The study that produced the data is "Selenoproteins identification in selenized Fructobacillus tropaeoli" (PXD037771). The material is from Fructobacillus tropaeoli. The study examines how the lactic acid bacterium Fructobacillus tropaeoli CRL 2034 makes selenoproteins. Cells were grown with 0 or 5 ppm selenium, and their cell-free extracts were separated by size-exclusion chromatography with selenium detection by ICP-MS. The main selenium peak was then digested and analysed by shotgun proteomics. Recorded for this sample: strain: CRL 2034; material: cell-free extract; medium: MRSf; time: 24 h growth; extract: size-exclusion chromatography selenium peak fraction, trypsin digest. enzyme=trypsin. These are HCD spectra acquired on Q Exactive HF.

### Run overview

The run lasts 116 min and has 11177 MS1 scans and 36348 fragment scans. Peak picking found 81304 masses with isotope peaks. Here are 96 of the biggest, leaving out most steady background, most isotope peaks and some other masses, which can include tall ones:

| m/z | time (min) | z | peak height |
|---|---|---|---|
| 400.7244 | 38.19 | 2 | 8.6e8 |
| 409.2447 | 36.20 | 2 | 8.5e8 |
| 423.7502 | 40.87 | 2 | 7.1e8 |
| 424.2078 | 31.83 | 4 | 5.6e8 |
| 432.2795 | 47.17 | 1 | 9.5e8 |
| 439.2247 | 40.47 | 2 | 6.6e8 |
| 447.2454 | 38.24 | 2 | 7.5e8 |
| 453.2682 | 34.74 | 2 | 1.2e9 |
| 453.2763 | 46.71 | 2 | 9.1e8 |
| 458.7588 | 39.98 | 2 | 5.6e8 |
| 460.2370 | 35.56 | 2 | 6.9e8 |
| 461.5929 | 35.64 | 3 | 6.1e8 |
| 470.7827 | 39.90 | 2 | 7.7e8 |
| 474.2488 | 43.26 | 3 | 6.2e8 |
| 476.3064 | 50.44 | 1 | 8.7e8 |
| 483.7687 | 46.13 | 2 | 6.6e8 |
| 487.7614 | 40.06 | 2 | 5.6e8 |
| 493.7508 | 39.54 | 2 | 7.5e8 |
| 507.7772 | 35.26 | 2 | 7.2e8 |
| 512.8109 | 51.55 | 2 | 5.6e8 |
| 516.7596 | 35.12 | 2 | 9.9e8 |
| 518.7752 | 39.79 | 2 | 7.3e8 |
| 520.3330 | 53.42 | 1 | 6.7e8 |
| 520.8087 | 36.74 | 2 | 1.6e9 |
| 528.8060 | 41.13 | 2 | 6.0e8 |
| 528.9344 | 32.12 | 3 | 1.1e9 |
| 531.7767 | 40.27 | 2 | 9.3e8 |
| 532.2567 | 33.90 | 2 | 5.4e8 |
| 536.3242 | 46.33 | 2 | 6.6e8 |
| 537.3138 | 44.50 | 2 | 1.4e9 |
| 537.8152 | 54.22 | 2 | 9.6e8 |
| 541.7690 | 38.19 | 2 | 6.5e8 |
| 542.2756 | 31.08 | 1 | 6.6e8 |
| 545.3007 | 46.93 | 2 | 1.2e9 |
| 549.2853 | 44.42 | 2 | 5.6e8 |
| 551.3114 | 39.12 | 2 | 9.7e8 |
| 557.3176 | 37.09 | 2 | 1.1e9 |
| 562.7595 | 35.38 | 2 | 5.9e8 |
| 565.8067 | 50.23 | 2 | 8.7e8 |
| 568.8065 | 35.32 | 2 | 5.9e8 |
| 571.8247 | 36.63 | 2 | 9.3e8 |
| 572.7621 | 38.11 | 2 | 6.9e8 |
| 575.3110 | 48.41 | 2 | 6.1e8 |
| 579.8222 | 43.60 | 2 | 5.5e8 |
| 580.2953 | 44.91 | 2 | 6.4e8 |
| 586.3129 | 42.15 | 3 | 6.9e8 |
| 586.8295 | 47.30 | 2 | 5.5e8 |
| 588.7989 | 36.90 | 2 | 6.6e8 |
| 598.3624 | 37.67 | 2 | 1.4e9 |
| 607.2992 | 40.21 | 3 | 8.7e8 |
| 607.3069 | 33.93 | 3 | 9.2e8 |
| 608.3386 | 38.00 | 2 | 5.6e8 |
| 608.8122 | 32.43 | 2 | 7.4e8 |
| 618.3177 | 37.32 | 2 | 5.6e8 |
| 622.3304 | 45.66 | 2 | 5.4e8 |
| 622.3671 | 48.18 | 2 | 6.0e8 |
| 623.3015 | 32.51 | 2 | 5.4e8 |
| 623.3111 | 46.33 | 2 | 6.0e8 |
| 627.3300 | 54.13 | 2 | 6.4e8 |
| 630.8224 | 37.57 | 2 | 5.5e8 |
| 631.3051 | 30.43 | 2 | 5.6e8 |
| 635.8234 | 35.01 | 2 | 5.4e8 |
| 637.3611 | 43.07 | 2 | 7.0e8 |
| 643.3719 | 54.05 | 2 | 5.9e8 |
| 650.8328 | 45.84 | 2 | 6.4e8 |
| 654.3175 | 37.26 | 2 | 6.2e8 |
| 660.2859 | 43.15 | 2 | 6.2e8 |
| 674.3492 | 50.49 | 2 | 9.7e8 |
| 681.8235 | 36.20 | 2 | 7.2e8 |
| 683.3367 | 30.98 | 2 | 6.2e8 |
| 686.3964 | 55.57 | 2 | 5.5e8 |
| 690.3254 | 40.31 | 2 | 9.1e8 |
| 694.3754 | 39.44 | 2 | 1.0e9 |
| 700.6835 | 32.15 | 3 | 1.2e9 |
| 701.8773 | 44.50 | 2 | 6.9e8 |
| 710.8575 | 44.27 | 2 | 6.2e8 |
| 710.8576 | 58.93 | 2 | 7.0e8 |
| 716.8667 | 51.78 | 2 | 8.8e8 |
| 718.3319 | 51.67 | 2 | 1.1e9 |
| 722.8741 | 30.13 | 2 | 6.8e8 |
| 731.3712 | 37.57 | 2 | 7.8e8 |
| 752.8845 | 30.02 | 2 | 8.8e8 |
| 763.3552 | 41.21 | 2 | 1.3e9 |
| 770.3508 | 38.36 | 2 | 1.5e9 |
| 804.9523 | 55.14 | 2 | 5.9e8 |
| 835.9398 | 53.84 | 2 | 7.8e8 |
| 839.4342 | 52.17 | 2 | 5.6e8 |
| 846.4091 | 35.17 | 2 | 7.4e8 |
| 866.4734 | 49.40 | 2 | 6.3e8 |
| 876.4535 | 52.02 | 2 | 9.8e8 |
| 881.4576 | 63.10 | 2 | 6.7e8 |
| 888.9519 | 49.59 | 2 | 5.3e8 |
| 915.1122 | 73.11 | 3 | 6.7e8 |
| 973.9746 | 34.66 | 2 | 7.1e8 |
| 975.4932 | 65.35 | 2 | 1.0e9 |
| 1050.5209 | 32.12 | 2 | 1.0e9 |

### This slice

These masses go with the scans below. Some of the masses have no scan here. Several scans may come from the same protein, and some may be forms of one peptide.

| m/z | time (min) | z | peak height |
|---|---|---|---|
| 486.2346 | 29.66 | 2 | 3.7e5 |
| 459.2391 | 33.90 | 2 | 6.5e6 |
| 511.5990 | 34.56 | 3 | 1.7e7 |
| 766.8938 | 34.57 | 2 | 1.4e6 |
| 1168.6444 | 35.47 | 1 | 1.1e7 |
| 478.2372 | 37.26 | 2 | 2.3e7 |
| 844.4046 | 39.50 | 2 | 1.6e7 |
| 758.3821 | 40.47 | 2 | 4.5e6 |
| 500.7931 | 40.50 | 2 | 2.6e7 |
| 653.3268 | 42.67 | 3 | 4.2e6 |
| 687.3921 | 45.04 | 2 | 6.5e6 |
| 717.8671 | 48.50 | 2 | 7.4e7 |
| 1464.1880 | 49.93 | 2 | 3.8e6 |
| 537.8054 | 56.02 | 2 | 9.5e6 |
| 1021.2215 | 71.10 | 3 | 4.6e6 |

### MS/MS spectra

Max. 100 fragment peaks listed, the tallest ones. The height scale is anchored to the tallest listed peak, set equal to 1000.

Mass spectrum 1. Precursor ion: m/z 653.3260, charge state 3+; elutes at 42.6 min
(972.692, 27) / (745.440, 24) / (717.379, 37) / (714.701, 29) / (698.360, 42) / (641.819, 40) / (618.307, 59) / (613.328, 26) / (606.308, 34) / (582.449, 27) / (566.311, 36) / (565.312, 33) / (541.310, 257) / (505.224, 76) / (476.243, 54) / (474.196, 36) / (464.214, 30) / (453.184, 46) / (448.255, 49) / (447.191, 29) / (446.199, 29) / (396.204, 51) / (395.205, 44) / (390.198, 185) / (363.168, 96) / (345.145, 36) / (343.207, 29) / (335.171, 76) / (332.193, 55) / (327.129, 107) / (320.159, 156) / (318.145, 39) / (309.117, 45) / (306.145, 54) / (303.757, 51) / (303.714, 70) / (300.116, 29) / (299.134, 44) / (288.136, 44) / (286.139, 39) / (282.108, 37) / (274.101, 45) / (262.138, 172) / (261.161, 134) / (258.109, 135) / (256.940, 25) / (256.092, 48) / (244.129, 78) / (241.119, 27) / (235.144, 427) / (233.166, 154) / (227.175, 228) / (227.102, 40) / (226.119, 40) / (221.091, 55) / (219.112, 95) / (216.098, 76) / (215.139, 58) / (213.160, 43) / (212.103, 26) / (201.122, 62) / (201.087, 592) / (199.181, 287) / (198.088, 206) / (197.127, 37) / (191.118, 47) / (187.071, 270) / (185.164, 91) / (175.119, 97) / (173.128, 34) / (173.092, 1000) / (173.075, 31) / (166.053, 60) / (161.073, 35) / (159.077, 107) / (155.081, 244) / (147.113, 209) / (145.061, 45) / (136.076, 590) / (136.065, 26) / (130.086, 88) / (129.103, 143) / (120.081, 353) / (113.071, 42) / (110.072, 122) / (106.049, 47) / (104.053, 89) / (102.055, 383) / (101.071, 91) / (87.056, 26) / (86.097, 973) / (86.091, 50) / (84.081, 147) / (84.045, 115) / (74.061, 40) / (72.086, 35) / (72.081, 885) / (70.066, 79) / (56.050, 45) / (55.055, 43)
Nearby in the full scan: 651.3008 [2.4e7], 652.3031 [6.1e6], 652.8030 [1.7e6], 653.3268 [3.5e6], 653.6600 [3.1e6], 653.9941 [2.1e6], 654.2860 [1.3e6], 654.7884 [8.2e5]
Fragment annotation: imm V 72.081, y1++ 74.061, imm E-H2O 84.045, imm K-NH3 84.081, imm L/I 86.097, imm N 87.056, imm E 102.055, imm H 110.072, imm F 120.081, y1-H2O 129.103, y1-NH3 130.086, int GS 145.061, y1 147.113, int SA 159.077, a2 173.092, int VT-CO 173.128, int IV-CO 185.164, int EG 187.071, int AF-CO 191.118, int TN-H2O 198.088, b2 201.087, int VT 201.122, int IV 213.160, int TN 216.098, int AF 219.112, int FI-CO 233.166, y2-H2O 244.129, int EGS-H2O 256.092, b3 258.109, int FI 261.161, y2 262.138, int EGS 274.101, int IDG 286.139, int SAF-H2O 288.136, int SAF 306.145, b4-H2O 327.129, b4 345.145, int GSAF 363.168, y4 390.198, y5 505.224, y6 618.307, y12++ 641.819, y13++ 698.360, y7 717.379
Candidates:
1. AEGSAFIVTNNHVIDGADK (99%)
Protein: S1-C subfamily (R53137_KAKDMLNK_01440, A0ABN9YYB7)

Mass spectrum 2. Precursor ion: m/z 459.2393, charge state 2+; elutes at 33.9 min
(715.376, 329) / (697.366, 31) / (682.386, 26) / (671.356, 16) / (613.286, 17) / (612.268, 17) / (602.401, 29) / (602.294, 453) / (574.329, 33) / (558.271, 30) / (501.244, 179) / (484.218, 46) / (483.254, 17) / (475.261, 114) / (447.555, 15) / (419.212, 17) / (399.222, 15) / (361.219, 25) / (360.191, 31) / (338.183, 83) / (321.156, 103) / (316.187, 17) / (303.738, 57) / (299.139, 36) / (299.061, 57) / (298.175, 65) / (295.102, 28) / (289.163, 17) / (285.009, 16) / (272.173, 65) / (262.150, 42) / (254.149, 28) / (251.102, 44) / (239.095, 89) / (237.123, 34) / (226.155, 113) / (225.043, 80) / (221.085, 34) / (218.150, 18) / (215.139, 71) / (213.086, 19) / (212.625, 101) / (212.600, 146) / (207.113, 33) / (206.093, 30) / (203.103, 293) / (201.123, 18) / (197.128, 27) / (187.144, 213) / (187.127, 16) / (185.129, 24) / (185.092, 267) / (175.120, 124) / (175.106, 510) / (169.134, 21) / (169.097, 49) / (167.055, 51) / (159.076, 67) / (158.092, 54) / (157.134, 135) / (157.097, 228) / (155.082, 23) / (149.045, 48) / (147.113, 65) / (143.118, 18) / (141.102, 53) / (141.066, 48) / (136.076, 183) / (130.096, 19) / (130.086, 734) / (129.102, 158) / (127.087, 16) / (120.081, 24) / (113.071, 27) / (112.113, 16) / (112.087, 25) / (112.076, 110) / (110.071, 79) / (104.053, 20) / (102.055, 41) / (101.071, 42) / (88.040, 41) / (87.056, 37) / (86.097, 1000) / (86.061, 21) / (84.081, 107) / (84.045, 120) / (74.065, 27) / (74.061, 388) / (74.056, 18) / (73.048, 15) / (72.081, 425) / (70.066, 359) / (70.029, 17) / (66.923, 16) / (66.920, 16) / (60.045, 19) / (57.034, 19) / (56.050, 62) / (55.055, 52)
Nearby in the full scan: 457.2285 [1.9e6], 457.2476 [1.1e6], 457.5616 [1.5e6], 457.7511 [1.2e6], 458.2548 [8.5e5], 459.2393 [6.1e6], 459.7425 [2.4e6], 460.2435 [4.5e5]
Fragment annotation: a1 74.061, imm L/I 86.097, imm R-NH3 112.087, imm Y 136.076, y1-NH3 158.092, a2 175.106, y1 175.120, b2-H2O 185.092, int TL-CO 187.144, int TL-H2O 197.128, b2 203.103, int TL 215.139, b3-H2O 298.175, b3 316.187, y2-NH3 321.156, y2 338.183, b4-H2O 399.222, y3-NH3 484.218, y3 501.244, y4 602.294, y5-H2O 697.366, y5 715.376
Candidates:
1. TTLTYYR (99%)
Protein: S1-C subfamily (R53137_KAKDMLNK_01440, A0ABN9YYB7)

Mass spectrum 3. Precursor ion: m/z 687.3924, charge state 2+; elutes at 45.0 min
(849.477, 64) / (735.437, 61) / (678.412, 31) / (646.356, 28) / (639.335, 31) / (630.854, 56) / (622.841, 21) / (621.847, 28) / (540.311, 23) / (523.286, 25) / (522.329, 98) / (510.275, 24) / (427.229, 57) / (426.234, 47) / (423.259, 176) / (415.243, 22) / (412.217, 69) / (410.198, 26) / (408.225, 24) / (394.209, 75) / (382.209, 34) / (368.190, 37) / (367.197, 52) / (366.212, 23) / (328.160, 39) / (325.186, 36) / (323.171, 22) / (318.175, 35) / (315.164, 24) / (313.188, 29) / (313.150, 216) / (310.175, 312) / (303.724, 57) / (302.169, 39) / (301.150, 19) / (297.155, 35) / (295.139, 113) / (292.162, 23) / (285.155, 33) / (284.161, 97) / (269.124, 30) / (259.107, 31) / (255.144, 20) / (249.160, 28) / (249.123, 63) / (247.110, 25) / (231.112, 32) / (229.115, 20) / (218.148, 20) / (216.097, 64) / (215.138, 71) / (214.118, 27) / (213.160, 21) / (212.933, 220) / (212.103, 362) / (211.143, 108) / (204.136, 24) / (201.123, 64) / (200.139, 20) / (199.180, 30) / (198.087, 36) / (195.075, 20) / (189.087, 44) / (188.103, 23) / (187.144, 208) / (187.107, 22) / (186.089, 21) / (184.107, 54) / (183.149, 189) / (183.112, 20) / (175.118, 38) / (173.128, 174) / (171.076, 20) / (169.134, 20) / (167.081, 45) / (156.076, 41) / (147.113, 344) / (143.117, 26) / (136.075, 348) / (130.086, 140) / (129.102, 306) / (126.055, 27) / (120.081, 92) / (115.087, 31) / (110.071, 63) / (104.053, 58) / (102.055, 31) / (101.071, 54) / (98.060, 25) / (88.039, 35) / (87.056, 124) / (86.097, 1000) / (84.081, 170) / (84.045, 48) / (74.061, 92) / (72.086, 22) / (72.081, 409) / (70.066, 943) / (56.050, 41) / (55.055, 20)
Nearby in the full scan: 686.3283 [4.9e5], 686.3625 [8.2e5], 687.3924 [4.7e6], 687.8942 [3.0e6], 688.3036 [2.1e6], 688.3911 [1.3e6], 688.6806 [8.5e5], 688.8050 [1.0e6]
Fragment annotation: imm P 70.066, imm V 72.081, imm T 74.061, imm K-NH3 84.081, imm L/I 86.097, imm N 87.056, y1-H2O 129.102, y1-NH3 130.086, imm Y 136.075, y1 147.113, int TV-CO 173.128, int TV-H2O 183.112, a2 183.149, int PN-CO 184.107, int NT-CO 188.103, int NT-H2O 198.087, int TV 201.123, b2 211.143, int PN 212.103, int VL 213.160, int VN 214.118, int NT 216.097, y2-H2O 292.162, int PNT-H2O 295.139, int NTV-H2O 297.155, y2 310.175, int PNT 313.150, int GGVV 313.188, int NTV 315.164, b3 325.186, int VNGG 328.160, b4-H2O 408.225, int PNTV 412.217, y3 423.259, b4 426.234, y4 522.329, y12-H2O++ 621.847, y12++ 630.854, b6 639.335, y6 678.412, y7 735.437, y8 849.477
Candidates:
1. IPNTVNGGVVLYK (99%)
Protein: S1-C subfamily (R53137_KAKDMLNK_01440, A0ABN9YYB7)

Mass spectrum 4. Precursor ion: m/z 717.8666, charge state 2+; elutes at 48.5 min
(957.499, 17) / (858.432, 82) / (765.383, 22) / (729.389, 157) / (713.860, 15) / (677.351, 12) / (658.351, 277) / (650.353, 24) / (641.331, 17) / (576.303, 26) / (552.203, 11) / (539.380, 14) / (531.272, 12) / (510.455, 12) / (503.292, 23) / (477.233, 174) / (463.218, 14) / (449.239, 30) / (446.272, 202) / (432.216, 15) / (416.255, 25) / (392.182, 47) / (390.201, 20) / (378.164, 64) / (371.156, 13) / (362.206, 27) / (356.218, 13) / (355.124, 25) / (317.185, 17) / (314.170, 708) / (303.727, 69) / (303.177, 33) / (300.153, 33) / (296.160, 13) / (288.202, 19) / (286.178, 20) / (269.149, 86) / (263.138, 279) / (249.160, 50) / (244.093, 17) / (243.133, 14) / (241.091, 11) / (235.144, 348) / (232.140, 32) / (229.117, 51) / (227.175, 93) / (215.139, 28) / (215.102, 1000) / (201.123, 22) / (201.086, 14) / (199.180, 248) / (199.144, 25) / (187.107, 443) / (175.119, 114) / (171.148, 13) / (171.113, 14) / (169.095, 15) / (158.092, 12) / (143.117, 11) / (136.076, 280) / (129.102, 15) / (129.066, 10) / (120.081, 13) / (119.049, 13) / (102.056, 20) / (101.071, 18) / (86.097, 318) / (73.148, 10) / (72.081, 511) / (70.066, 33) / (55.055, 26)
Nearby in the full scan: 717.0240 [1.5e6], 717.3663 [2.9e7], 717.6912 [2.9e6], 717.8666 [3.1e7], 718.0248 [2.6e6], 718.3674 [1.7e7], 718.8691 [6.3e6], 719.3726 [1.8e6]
Fragment annotation: imm L/I 86.097, imm Q 101.071, imm E 102.056, imm F 120.081, y1-NH3 158.092, y1 175.119, a2 199.180, b2 227.175, y2 232.140, y3 303.177, b3 356.218, y4 416.255, y5 503.292, y6 650.353, y7 765.383
Candidates:
1. LIEDQADFSLAGR (90%)
Protein: 4-hydroxy-tetrahydrodipicolinate reductase (FTRO_0011770, A0A3F3H0M2)
Probable co-eluting peptide: DVVYVEAPDSALR [z=2] - b2 215.102, y2 288.202, b3 314.170, y4 446.272, b4 477.233, b5 576.303, y6 658.351, y7 729.389, y8 858.432, y9 957.499

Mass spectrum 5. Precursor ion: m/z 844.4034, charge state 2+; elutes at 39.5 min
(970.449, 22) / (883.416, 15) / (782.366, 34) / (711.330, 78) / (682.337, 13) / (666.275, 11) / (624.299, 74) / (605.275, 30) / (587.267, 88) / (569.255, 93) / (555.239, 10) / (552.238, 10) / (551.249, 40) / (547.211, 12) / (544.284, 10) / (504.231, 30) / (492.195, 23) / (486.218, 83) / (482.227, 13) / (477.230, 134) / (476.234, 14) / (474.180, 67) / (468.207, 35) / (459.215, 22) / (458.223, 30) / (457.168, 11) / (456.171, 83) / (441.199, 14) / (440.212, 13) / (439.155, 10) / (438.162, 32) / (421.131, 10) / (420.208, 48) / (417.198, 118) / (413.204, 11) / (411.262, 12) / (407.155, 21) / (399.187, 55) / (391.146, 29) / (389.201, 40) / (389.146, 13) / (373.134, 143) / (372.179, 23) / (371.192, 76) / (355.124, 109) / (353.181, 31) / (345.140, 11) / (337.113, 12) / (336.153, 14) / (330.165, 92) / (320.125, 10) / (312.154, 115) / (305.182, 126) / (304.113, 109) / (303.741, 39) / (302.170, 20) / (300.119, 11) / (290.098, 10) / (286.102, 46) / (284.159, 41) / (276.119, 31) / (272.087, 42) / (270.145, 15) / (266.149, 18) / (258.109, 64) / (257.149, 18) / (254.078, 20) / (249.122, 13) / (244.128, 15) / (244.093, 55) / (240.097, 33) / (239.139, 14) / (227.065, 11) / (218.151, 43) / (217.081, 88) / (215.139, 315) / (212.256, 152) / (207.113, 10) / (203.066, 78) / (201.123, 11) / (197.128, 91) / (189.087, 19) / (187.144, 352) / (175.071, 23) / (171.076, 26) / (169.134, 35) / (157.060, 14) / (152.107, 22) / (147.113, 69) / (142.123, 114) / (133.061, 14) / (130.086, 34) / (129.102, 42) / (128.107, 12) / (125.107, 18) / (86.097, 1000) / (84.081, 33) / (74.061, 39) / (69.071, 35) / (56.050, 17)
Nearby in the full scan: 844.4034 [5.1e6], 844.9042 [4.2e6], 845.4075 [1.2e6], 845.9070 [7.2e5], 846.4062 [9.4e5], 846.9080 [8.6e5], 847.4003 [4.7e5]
Fragment annotation: imm T 74.061, imm K-NH3 84.081, imm L/I 86.097, y1-H2O 129.102, y1-NH3 130.086, y1 147.113, int SS-H2O 157.060, int ST-H2O 171.076, int SS 175.071, a2 187.144, int ST 189.087, b2-H2O 197.128, y2-NH3 201.123, int DS 203.066, b2 215.139, int TD 217.081, y2 218.151, int SST-H2O 258.109, int DSS-H2O 272.087, int SST 276.119, int TDS-H2O 286.102, int DSS 290.098, a3 302.170, int TDS 304.113, y3 305.182, b3-H2O 312.154, int FGD 320.125, b3 330.165, a4 389.201, int TDSS 391.146, b4-H2O 399.187, int SFGD 407.155, b4 417.198, y4 420.208, y5-H2O 459.215, a5 476.234, y5 477.230, b5-H2O 486.218, b5 504.231, b6-H2O 587.267, b6 605.275, y6 624.299, y7 711.330, y8 782.366, y9 883.416, y10 970.449
Candidates:
1. ITDSSTISTASFGDSAK (99%)
Protein: S1-C subfamily (R53137_KAKDMLNK_01440, A0ABN9YYB7)

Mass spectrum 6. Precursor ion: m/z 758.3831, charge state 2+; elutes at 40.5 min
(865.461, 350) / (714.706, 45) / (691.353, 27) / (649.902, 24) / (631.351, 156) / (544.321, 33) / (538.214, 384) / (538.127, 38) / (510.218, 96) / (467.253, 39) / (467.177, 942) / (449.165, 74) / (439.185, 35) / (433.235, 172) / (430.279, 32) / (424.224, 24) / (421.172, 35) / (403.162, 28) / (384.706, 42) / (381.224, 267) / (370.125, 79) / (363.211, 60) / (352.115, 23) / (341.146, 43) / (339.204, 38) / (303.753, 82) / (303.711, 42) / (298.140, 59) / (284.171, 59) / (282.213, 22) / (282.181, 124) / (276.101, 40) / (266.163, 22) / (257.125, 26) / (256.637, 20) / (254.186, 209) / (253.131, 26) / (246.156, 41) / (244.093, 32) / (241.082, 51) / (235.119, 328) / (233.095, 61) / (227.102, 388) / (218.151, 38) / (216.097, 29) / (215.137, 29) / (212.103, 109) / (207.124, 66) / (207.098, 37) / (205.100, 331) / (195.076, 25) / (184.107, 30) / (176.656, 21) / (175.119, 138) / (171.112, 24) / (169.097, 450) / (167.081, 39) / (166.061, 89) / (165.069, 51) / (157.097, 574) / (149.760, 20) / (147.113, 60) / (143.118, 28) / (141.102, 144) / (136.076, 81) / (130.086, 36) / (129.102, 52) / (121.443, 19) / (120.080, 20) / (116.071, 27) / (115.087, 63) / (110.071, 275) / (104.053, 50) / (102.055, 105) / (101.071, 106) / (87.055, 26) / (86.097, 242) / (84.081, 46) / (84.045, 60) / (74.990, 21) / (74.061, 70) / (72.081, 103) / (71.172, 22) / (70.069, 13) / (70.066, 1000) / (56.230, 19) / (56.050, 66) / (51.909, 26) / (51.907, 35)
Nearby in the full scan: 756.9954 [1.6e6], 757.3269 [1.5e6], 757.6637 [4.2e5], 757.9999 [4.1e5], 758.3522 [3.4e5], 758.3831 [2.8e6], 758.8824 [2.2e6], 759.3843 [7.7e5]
Fragment annotation: imm P 70.066, a1 84.045, imm L/I 86.097, imm N 87.055, imm Q 101.071, imm E 102.055, imm H 110.071, int PA-CO 141.102, int PA 169.097, y1 175.119, int PH-CO 207.124, int EP 227.102, int PH 235.119, b2 241.082, y2 246.156, int PAI 282.181, int EPA 298.140, b3-H2O 352.115, b3 370.125, y7++ 384.706, y4 430.279, y8++ 433.235, a4 439.185, b4-H2O 449.165, b4 467.177, a5 510.218, b5 538.214, y5 544.321, y6 631.351, y8 865.461
Candidates:
1. [Gln->pyro-Glu]-QEEPAIPHSNALAR (99%)
Protein: 4-hydroxy-tetrahydrodipicolinate reductase (FTRO_0011770, A0A3F3H0M2)

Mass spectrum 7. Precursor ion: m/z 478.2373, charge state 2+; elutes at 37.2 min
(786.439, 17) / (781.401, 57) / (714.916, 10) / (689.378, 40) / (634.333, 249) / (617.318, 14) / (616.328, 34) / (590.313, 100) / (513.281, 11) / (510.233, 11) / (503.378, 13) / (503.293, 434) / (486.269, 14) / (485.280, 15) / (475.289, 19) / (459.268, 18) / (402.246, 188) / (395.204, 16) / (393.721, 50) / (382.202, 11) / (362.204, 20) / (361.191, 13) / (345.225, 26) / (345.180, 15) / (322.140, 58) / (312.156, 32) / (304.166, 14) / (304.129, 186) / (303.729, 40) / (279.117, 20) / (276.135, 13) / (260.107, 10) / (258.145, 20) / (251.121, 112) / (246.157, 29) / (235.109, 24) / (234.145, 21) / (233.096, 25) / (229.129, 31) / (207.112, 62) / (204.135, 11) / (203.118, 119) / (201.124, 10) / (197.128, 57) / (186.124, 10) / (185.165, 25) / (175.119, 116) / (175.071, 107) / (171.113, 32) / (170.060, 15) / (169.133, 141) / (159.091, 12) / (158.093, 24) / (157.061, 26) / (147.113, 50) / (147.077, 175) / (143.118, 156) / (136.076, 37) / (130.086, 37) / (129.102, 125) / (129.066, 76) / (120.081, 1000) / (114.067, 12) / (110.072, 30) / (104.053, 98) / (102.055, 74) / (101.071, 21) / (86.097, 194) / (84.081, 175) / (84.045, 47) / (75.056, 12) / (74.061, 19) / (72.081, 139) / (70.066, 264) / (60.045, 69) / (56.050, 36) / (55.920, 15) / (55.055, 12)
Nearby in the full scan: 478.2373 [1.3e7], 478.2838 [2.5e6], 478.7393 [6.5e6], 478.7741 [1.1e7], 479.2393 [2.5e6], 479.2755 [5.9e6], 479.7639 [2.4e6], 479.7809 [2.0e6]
Fragment annotation: a1 60.045, imm V 72.081, imm T 74.061, imm M 104.053, imm F 120.081, a2 147.077, b2-H2O 157.061, y1-NH3 158.093, b2 175.071, y1 175.119, int SF-CO 207.112, y2-NH3 229.129, int MT 233.096, int SF 235.109, y2 246.157, int FM-CO 251.121, int TGV 258.145, int FM 279.117, b3-H2O 304.129, b3 322.140, y3 345.225, y7-H2O++ 382.202, y4 402.246, y5-H2O 485.280, y5-NH3 486.269, y5 503.293, y6-H2O 616.328, y6 634.333, y7 781.401
Candidates:
1. SSFMTGVAR (99%)
Protein: 4-hydroxy-tetrahydrodipicolinate reductase (FTRO_0011770, A0A3F3H0M2)
Probable co-eluting peptide: GIPVDIQSK [z=2] - y1 147.113, b2 171.113, y2 234.145, y3 362.204, y4 475.289, y5 590.313, y6 689.378, y7 786.439

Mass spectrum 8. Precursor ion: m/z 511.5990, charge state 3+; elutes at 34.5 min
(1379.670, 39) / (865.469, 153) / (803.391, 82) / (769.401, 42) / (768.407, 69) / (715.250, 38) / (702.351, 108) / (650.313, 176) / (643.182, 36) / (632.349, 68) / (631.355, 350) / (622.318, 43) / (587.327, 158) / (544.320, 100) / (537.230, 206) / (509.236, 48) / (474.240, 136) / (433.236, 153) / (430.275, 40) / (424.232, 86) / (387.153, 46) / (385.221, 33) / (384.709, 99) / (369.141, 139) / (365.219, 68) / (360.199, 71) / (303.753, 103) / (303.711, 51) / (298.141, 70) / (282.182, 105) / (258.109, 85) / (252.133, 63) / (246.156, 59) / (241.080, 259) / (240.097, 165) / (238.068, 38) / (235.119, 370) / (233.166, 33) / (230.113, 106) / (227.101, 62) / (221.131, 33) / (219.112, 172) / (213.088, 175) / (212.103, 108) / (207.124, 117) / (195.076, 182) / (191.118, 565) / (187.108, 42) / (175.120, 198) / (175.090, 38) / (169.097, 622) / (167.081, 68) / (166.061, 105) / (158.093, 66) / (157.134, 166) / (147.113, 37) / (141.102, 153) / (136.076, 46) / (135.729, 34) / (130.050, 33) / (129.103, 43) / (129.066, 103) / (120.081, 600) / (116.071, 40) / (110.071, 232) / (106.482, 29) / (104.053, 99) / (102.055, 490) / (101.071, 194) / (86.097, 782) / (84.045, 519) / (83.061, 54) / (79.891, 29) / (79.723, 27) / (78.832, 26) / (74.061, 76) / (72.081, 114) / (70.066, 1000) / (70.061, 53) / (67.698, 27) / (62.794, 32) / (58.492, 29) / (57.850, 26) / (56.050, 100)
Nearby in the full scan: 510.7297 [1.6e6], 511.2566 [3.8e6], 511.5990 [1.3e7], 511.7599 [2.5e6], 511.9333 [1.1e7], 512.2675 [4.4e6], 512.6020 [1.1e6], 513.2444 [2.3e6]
Against scan 6, this peptide measures about 17.02 Da heavier. Shared peaks include scan 6's y1, y2, y4, y5, y6, y7++, y8 and y8++. Shifted by that mass: scan 6's b2 to 258.109, b3 to 387.153.
Fragment annotation: imm P 70.066, imm E-H2O 84.045, imm L/I 86.097, a1 101.071, imm E 102.055, imm H 110.071, int PA-CO 141.102, y1-NH3 158.093, int PA 169.097, y1 175.120, int PH-CO 207.124, int EP 227.101, a2 230.113, int PH 235.119, b2-H2O 240.097, b2-NH3 241.080, y2 246.156, b2 258.109, int PAI 282.182, int EPA 298.141, b3-H2O 369.141, y7++ 384.709, b3 387.153, y8-H2O++ 424.232, y4 430.275, y8++ 433.236, b5-H2O 537.230, y5 544.320, y6 631.355, b6-H2O 650.313, y7 768.407, y8 865.469
Candidates:
1. QEEPAIPHSNALAR (99%)
Protein: 4-hydroxy-tetrahydrodipicolinate reductase (FTRO_0011770, A0A3F3H0M2)
Probable co-eluting peptide: AFTDLNANR [z=2] - b2 219.112, y3 360.199, y4 474.240, y5 587.327, y6 702.351

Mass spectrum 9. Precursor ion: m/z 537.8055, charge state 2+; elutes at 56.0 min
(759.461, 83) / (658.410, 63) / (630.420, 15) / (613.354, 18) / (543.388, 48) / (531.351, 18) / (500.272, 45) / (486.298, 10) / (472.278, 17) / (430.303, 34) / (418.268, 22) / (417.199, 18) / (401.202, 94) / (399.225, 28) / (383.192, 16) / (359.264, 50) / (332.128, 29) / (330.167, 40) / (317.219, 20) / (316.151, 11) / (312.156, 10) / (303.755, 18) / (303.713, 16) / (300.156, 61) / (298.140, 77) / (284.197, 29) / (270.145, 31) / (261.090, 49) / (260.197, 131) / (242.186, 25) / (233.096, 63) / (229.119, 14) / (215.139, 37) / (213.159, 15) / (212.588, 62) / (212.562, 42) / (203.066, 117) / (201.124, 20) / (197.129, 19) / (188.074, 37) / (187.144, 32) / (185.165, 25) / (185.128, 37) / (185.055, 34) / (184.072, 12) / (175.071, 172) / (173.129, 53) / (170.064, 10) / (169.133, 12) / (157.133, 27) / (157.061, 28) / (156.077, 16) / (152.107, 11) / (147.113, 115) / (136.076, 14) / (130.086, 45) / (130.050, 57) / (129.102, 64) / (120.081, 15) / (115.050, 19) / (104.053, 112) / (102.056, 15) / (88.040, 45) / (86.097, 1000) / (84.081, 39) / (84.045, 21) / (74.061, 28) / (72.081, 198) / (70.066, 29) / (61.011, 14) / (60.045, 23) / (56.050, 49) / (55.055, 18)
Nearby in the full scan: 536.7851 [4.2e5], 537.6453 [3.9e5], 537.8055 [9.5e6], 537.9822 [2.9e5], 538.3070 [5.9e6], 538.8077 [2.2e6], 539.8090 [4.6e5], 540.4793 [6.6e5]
Fragment annotation: imm S 60.045, imm V 72.081, imm T 74.061, imm K-NH3 84.081, imm L/I 86.097, a1 88.040, y1-H2O 129.102, y1-NH3 130.086, y1 147.113, int LA-CO 157.133, int SL-CO 173.129, a2 175.071, b2-H2O 185.055, int LA 185.128, int VL-CO 185.165, int LT-CO 187.144, int LT-H2O 197.129, int SL 201.124, b2 203.066, int VL 213.159, int LT 215.139, int DL 229.119, y2-H2O 242.186, y2 260.197, int LAV 284.197, b3-H2O 298.140, int DLA 300.156, int LTD-H2O 312.156, b3 316.151, int LTD 330.167, y3 359.264, int DLAV 399.225, int TDLA 401.202, b4 417.199, y4 430.303, y5 543.388, y6 658.410, y7 759.461
Candidates:
1. DSLTDLAVLK (99%)
Protein: S1-C subfamily (R53137_KAKDMLNK_01440, A0ABN9YYB7)
Probable co-eluting peptide: MEALVLTGLK [z=2] - b2 261.090, y3 317.219, b3 332.128, y4 418.268, y5 531.351, y6 630.420

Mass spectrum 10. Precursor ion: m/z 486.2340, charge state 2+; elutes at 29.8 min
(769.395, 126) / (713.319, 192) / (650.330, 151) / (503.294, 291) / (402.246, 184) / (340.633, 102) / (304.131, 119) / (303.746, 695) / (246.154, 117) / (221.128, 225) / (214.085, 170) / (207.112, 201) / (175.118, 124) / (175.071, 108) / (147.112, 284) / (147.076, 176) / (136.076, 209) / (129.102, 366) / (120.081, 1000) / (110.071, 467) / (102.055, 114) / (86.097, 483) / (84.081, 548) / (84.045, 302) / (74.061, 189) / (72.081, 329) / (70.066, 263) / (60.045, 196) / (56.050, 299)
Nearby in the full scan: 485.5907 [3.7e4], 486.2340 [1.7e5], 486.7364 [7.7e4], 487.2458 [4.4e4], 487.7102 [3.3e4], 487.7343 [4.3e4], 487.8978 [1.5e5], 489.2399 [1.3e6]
Against scan 7, the neutral mass is about 15.99 Da heavier. Shared peaks include scan 7's b2, y1, y2, y4 and y5. Moved by the same mass: that scan's y6 to 650.330.
Fragment annotation: a1 60.045, imm V 72.081, imm T 74.061, imm F 120.081, a2 147.076, b2 175.071, y1 175.118, y2 246.154, b3-H2O 304.131, y4 402.246, y5 503.294, y6 650.330
Candidates:
1. SSFM[Oxidation]TGVAR (99%)
Protein: 4-hydroxy-tetrahydrodipicolinate reductase (FTRO_0011770, A0A3F3H0M2)

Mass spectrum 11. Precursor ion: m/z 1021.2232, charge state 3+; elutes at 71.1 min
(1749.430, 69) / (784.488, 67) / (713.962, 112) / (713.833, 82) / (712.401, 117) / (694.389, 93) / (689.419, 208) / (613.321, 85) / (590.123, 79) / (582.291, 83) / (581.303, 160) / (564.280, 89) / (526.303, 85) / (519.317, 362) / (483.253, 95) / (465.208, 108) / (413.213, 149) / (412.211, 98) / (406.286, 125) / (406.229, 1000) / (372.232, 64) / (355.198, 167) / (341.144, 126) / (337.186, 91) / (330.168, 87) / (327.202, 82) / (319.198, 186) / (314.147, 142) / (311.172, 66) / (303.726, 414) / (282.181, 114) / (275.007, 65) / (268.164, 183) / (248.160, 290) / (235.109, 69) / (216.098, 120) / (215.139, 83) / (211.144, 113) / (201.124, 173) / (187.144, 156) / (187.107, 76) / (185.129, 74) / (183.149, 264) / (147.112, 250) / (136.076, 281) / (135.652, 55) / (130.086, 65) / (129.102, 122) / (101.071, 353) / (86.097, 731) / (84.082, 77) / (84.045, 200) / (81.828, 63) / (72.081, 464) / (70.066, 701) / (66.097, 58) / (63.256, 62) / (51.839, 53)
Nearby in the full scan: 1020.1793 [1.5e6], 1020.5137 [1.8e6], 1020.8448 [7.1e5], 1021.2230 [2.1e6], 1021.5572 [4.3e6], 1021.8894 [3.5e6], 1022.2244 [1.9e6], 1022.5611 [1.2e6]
Fragment annotation: imm P 70.066, imm V 72.081, imm E-H2O 84.045, imm K-NH3 84.082, imm L/I 86.097, imm Q 101.071, y1-H2O 129.102, y1-NH3 130.086, imm Y 136.076, y1 147.112, int PL-CO 183.149, int LA 185.129, int SV 187.107, b2 201.124, int PL 211.144, int SQ 216.098, int YA 235.109, y2 248.160, int PLG 268.164, b3-H2O 282.181, int GQQ 314.147, y3 319.198, int VTE 330.168, int IGSP 355.198, y4 406.229, int VGQQ 413.213, int PLGSQ 483.253, y5 519.317, y7 689.419, b7-H2O 694.389, b7 712.401
Candidates:
1. ISVGQQVLAIGSPLGSQYASSVTEGIISATK (90%)
Protein: S1-C subfamily (R53137_KAKDMLNK_01440, A0ABN9YYB7)

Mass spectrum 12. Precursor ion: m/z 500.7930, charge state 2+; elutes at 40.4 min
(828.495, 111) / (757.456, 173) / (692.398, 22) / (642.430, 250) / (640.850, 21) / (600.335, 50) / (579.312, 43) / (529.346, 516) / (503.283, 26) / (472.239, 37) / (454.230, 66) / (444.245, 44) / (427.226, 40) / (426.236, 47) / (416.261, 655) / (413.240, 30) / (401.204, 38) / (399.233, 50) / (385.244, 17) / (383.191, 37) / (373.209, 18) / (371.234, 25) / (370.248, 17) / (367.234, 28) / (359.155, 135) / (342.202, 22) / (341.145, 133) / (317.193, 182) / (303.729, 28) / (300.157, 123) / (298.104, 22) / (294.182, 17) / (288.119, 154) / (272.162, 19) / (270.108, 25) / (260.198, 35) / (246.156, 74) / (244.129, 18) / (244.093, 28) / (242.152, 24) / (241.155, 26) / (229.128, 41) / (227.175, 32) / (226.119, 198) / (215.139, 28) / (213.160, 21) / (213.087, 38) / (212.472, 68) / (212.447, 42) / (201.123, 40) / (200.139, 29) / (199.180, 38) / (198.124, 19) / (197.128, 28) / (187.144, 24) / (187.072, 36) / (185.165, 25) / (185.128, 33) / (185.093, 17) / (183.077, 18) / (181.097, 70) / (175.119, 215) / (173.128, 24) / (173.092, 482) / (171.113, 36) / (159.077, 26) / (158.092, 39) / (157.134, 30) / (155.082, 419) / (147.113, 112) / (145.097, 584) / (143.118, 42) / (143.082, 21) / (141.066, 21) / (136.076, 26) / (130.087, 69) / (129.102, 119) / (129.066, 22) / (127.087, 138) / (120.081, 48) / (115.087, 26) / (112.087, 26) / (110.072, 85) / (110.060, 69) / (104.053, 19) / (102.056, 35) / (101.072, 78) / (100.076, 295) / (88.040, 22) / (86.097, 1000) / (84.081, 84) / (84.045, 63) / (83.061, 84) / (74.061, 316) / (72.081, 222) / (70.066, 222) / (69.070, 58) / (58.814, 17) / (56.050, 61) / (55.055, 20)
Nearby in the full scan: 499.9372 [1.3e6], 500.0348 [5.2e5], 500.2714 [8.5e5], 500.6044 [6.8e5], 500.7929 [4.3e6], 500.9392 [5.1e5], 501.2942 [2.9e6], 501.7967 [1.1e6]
Fragment annotation: imm V 72.081, imm T 74.061, imm L/I 86.097, imm D 88.040, imm R-NH3 112.087, int AA-CO 115.087, int AA 143.082, int VA-CO 143.118, a2 145.097, b2-H2O 155.082, y1-NH3 158.092, int AD-CO 159.077, int VA 171.113, b2 173.092, y1 175.119, int IV-CO 185.165, int AD 187.072, int LI-CO 199.180, int IV 213.160, b3-H2O 226.119, int LI 227.175, y2-NH3 229.128, int VAA 242.152, b3 244.129, y2 246.156, int TAD-H2O 270.108, int TAD 288.119, int ADL 300.157, y3 317.193, b4-H2O 341.145, int DLI 342.202, b4 359.155, y4-NH3 399.233, int TADL 401.204, int ADLI 413.240, y4 416.261, a5 444.245, b5-H2O 454.230, b5 472.239, y5 529.346, y6 642.430, y7 757.456, y8 828.495
Candidates:
1. ATADLIVAAR (99%)
Protein: 4-hydroxy-tetrahydrodipicolinate reductase (FTRO_0011770, A0A3F3H0M2)

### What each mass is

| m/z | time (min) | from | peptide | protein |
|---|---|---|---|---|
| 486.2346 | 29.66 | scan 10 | SSFM[Oxidation]TGVAR | 4-hydroxy-tetrahydrodipicolinate reductase (A0A3F3H0M2) |
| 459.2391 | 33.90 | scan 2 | TTLTYYR | S1-C subfamily (A0ABN9YYB7) |
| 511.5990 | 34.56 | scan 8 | QEEPAIPHSNALAR | 4-hydroxy-tetrahydrodipicolinate reductase (A0A3F3H0M2) |
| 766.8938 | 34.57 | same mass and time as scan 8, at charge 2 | QEEPAIPHSNALAR | 4-hydroxy-tetrahydrodipicolinate reductase (A0A3F3H0M2) |
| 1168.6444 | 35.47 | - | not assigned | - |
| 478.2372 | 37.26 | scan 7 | SSFMTGVAR | 4-hydroxy-tetrahydrodipicolinate reductase (A0A3F3H0M2) |
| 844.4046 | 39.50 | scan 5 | ITDSSTISTASFGDSAK | S1-C subfamily (A0ABN9YYB7) |
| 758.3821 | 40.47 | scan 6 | [Gln->pyro-Glu]-QEEPAIPHSNALAR | 4-hydroxy-tetrahydrodipicolinate reductase (A0A3F3H0M2) |
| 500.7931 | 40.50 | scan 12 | ATADLIVAAR | 4-hydroxy-tetrahydrodipicolinate reductase (A0A3F3H0M2) |
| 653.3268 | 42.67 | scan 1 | AEGSAFIVTNNHVIDGADK | S1-C subfamily (A0ABN9YYB7) |
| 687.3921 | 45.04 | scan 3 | IPNTVNGGVVLYK | S1-C subfamily (A0ABN9YYB7) |
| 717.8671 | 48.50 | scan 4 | LIEDQADFSLAGR | 4-hydroxy-tetrahydrodipicolinate reductase (A0A3F3H0M2) |
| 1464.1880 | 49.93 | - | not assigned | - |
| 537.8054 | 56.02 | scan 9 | DSLTDLAVLK | S1-C subfamily (A0ABN9YYB7) |
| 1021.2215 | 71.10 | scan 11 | ISVGQQVLAIGSPLGSQYASSVTEGIISATK | S1-C subfamily (A0ABN9YYB7) |

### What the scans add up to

- Scans 1, 2, 3, 5, 9 and 11: 6 peptides of S1-C subfamily (R53137_KAKDMLNK_01440, A0ABN9YYB7). These scans cover residues 94-112, 131-188, 297-309 and 354-360 of its 377 residues.
- Scans 4, 6, 7, 8, 10 and 12: 4 peptides of 4-hydroxy-tetrahydrodipicolinate reductase (FTRO_0011770, A0A3F3H0M2). These scans cover residues 20-32, 162-185 and 227-235 of its 254 residues.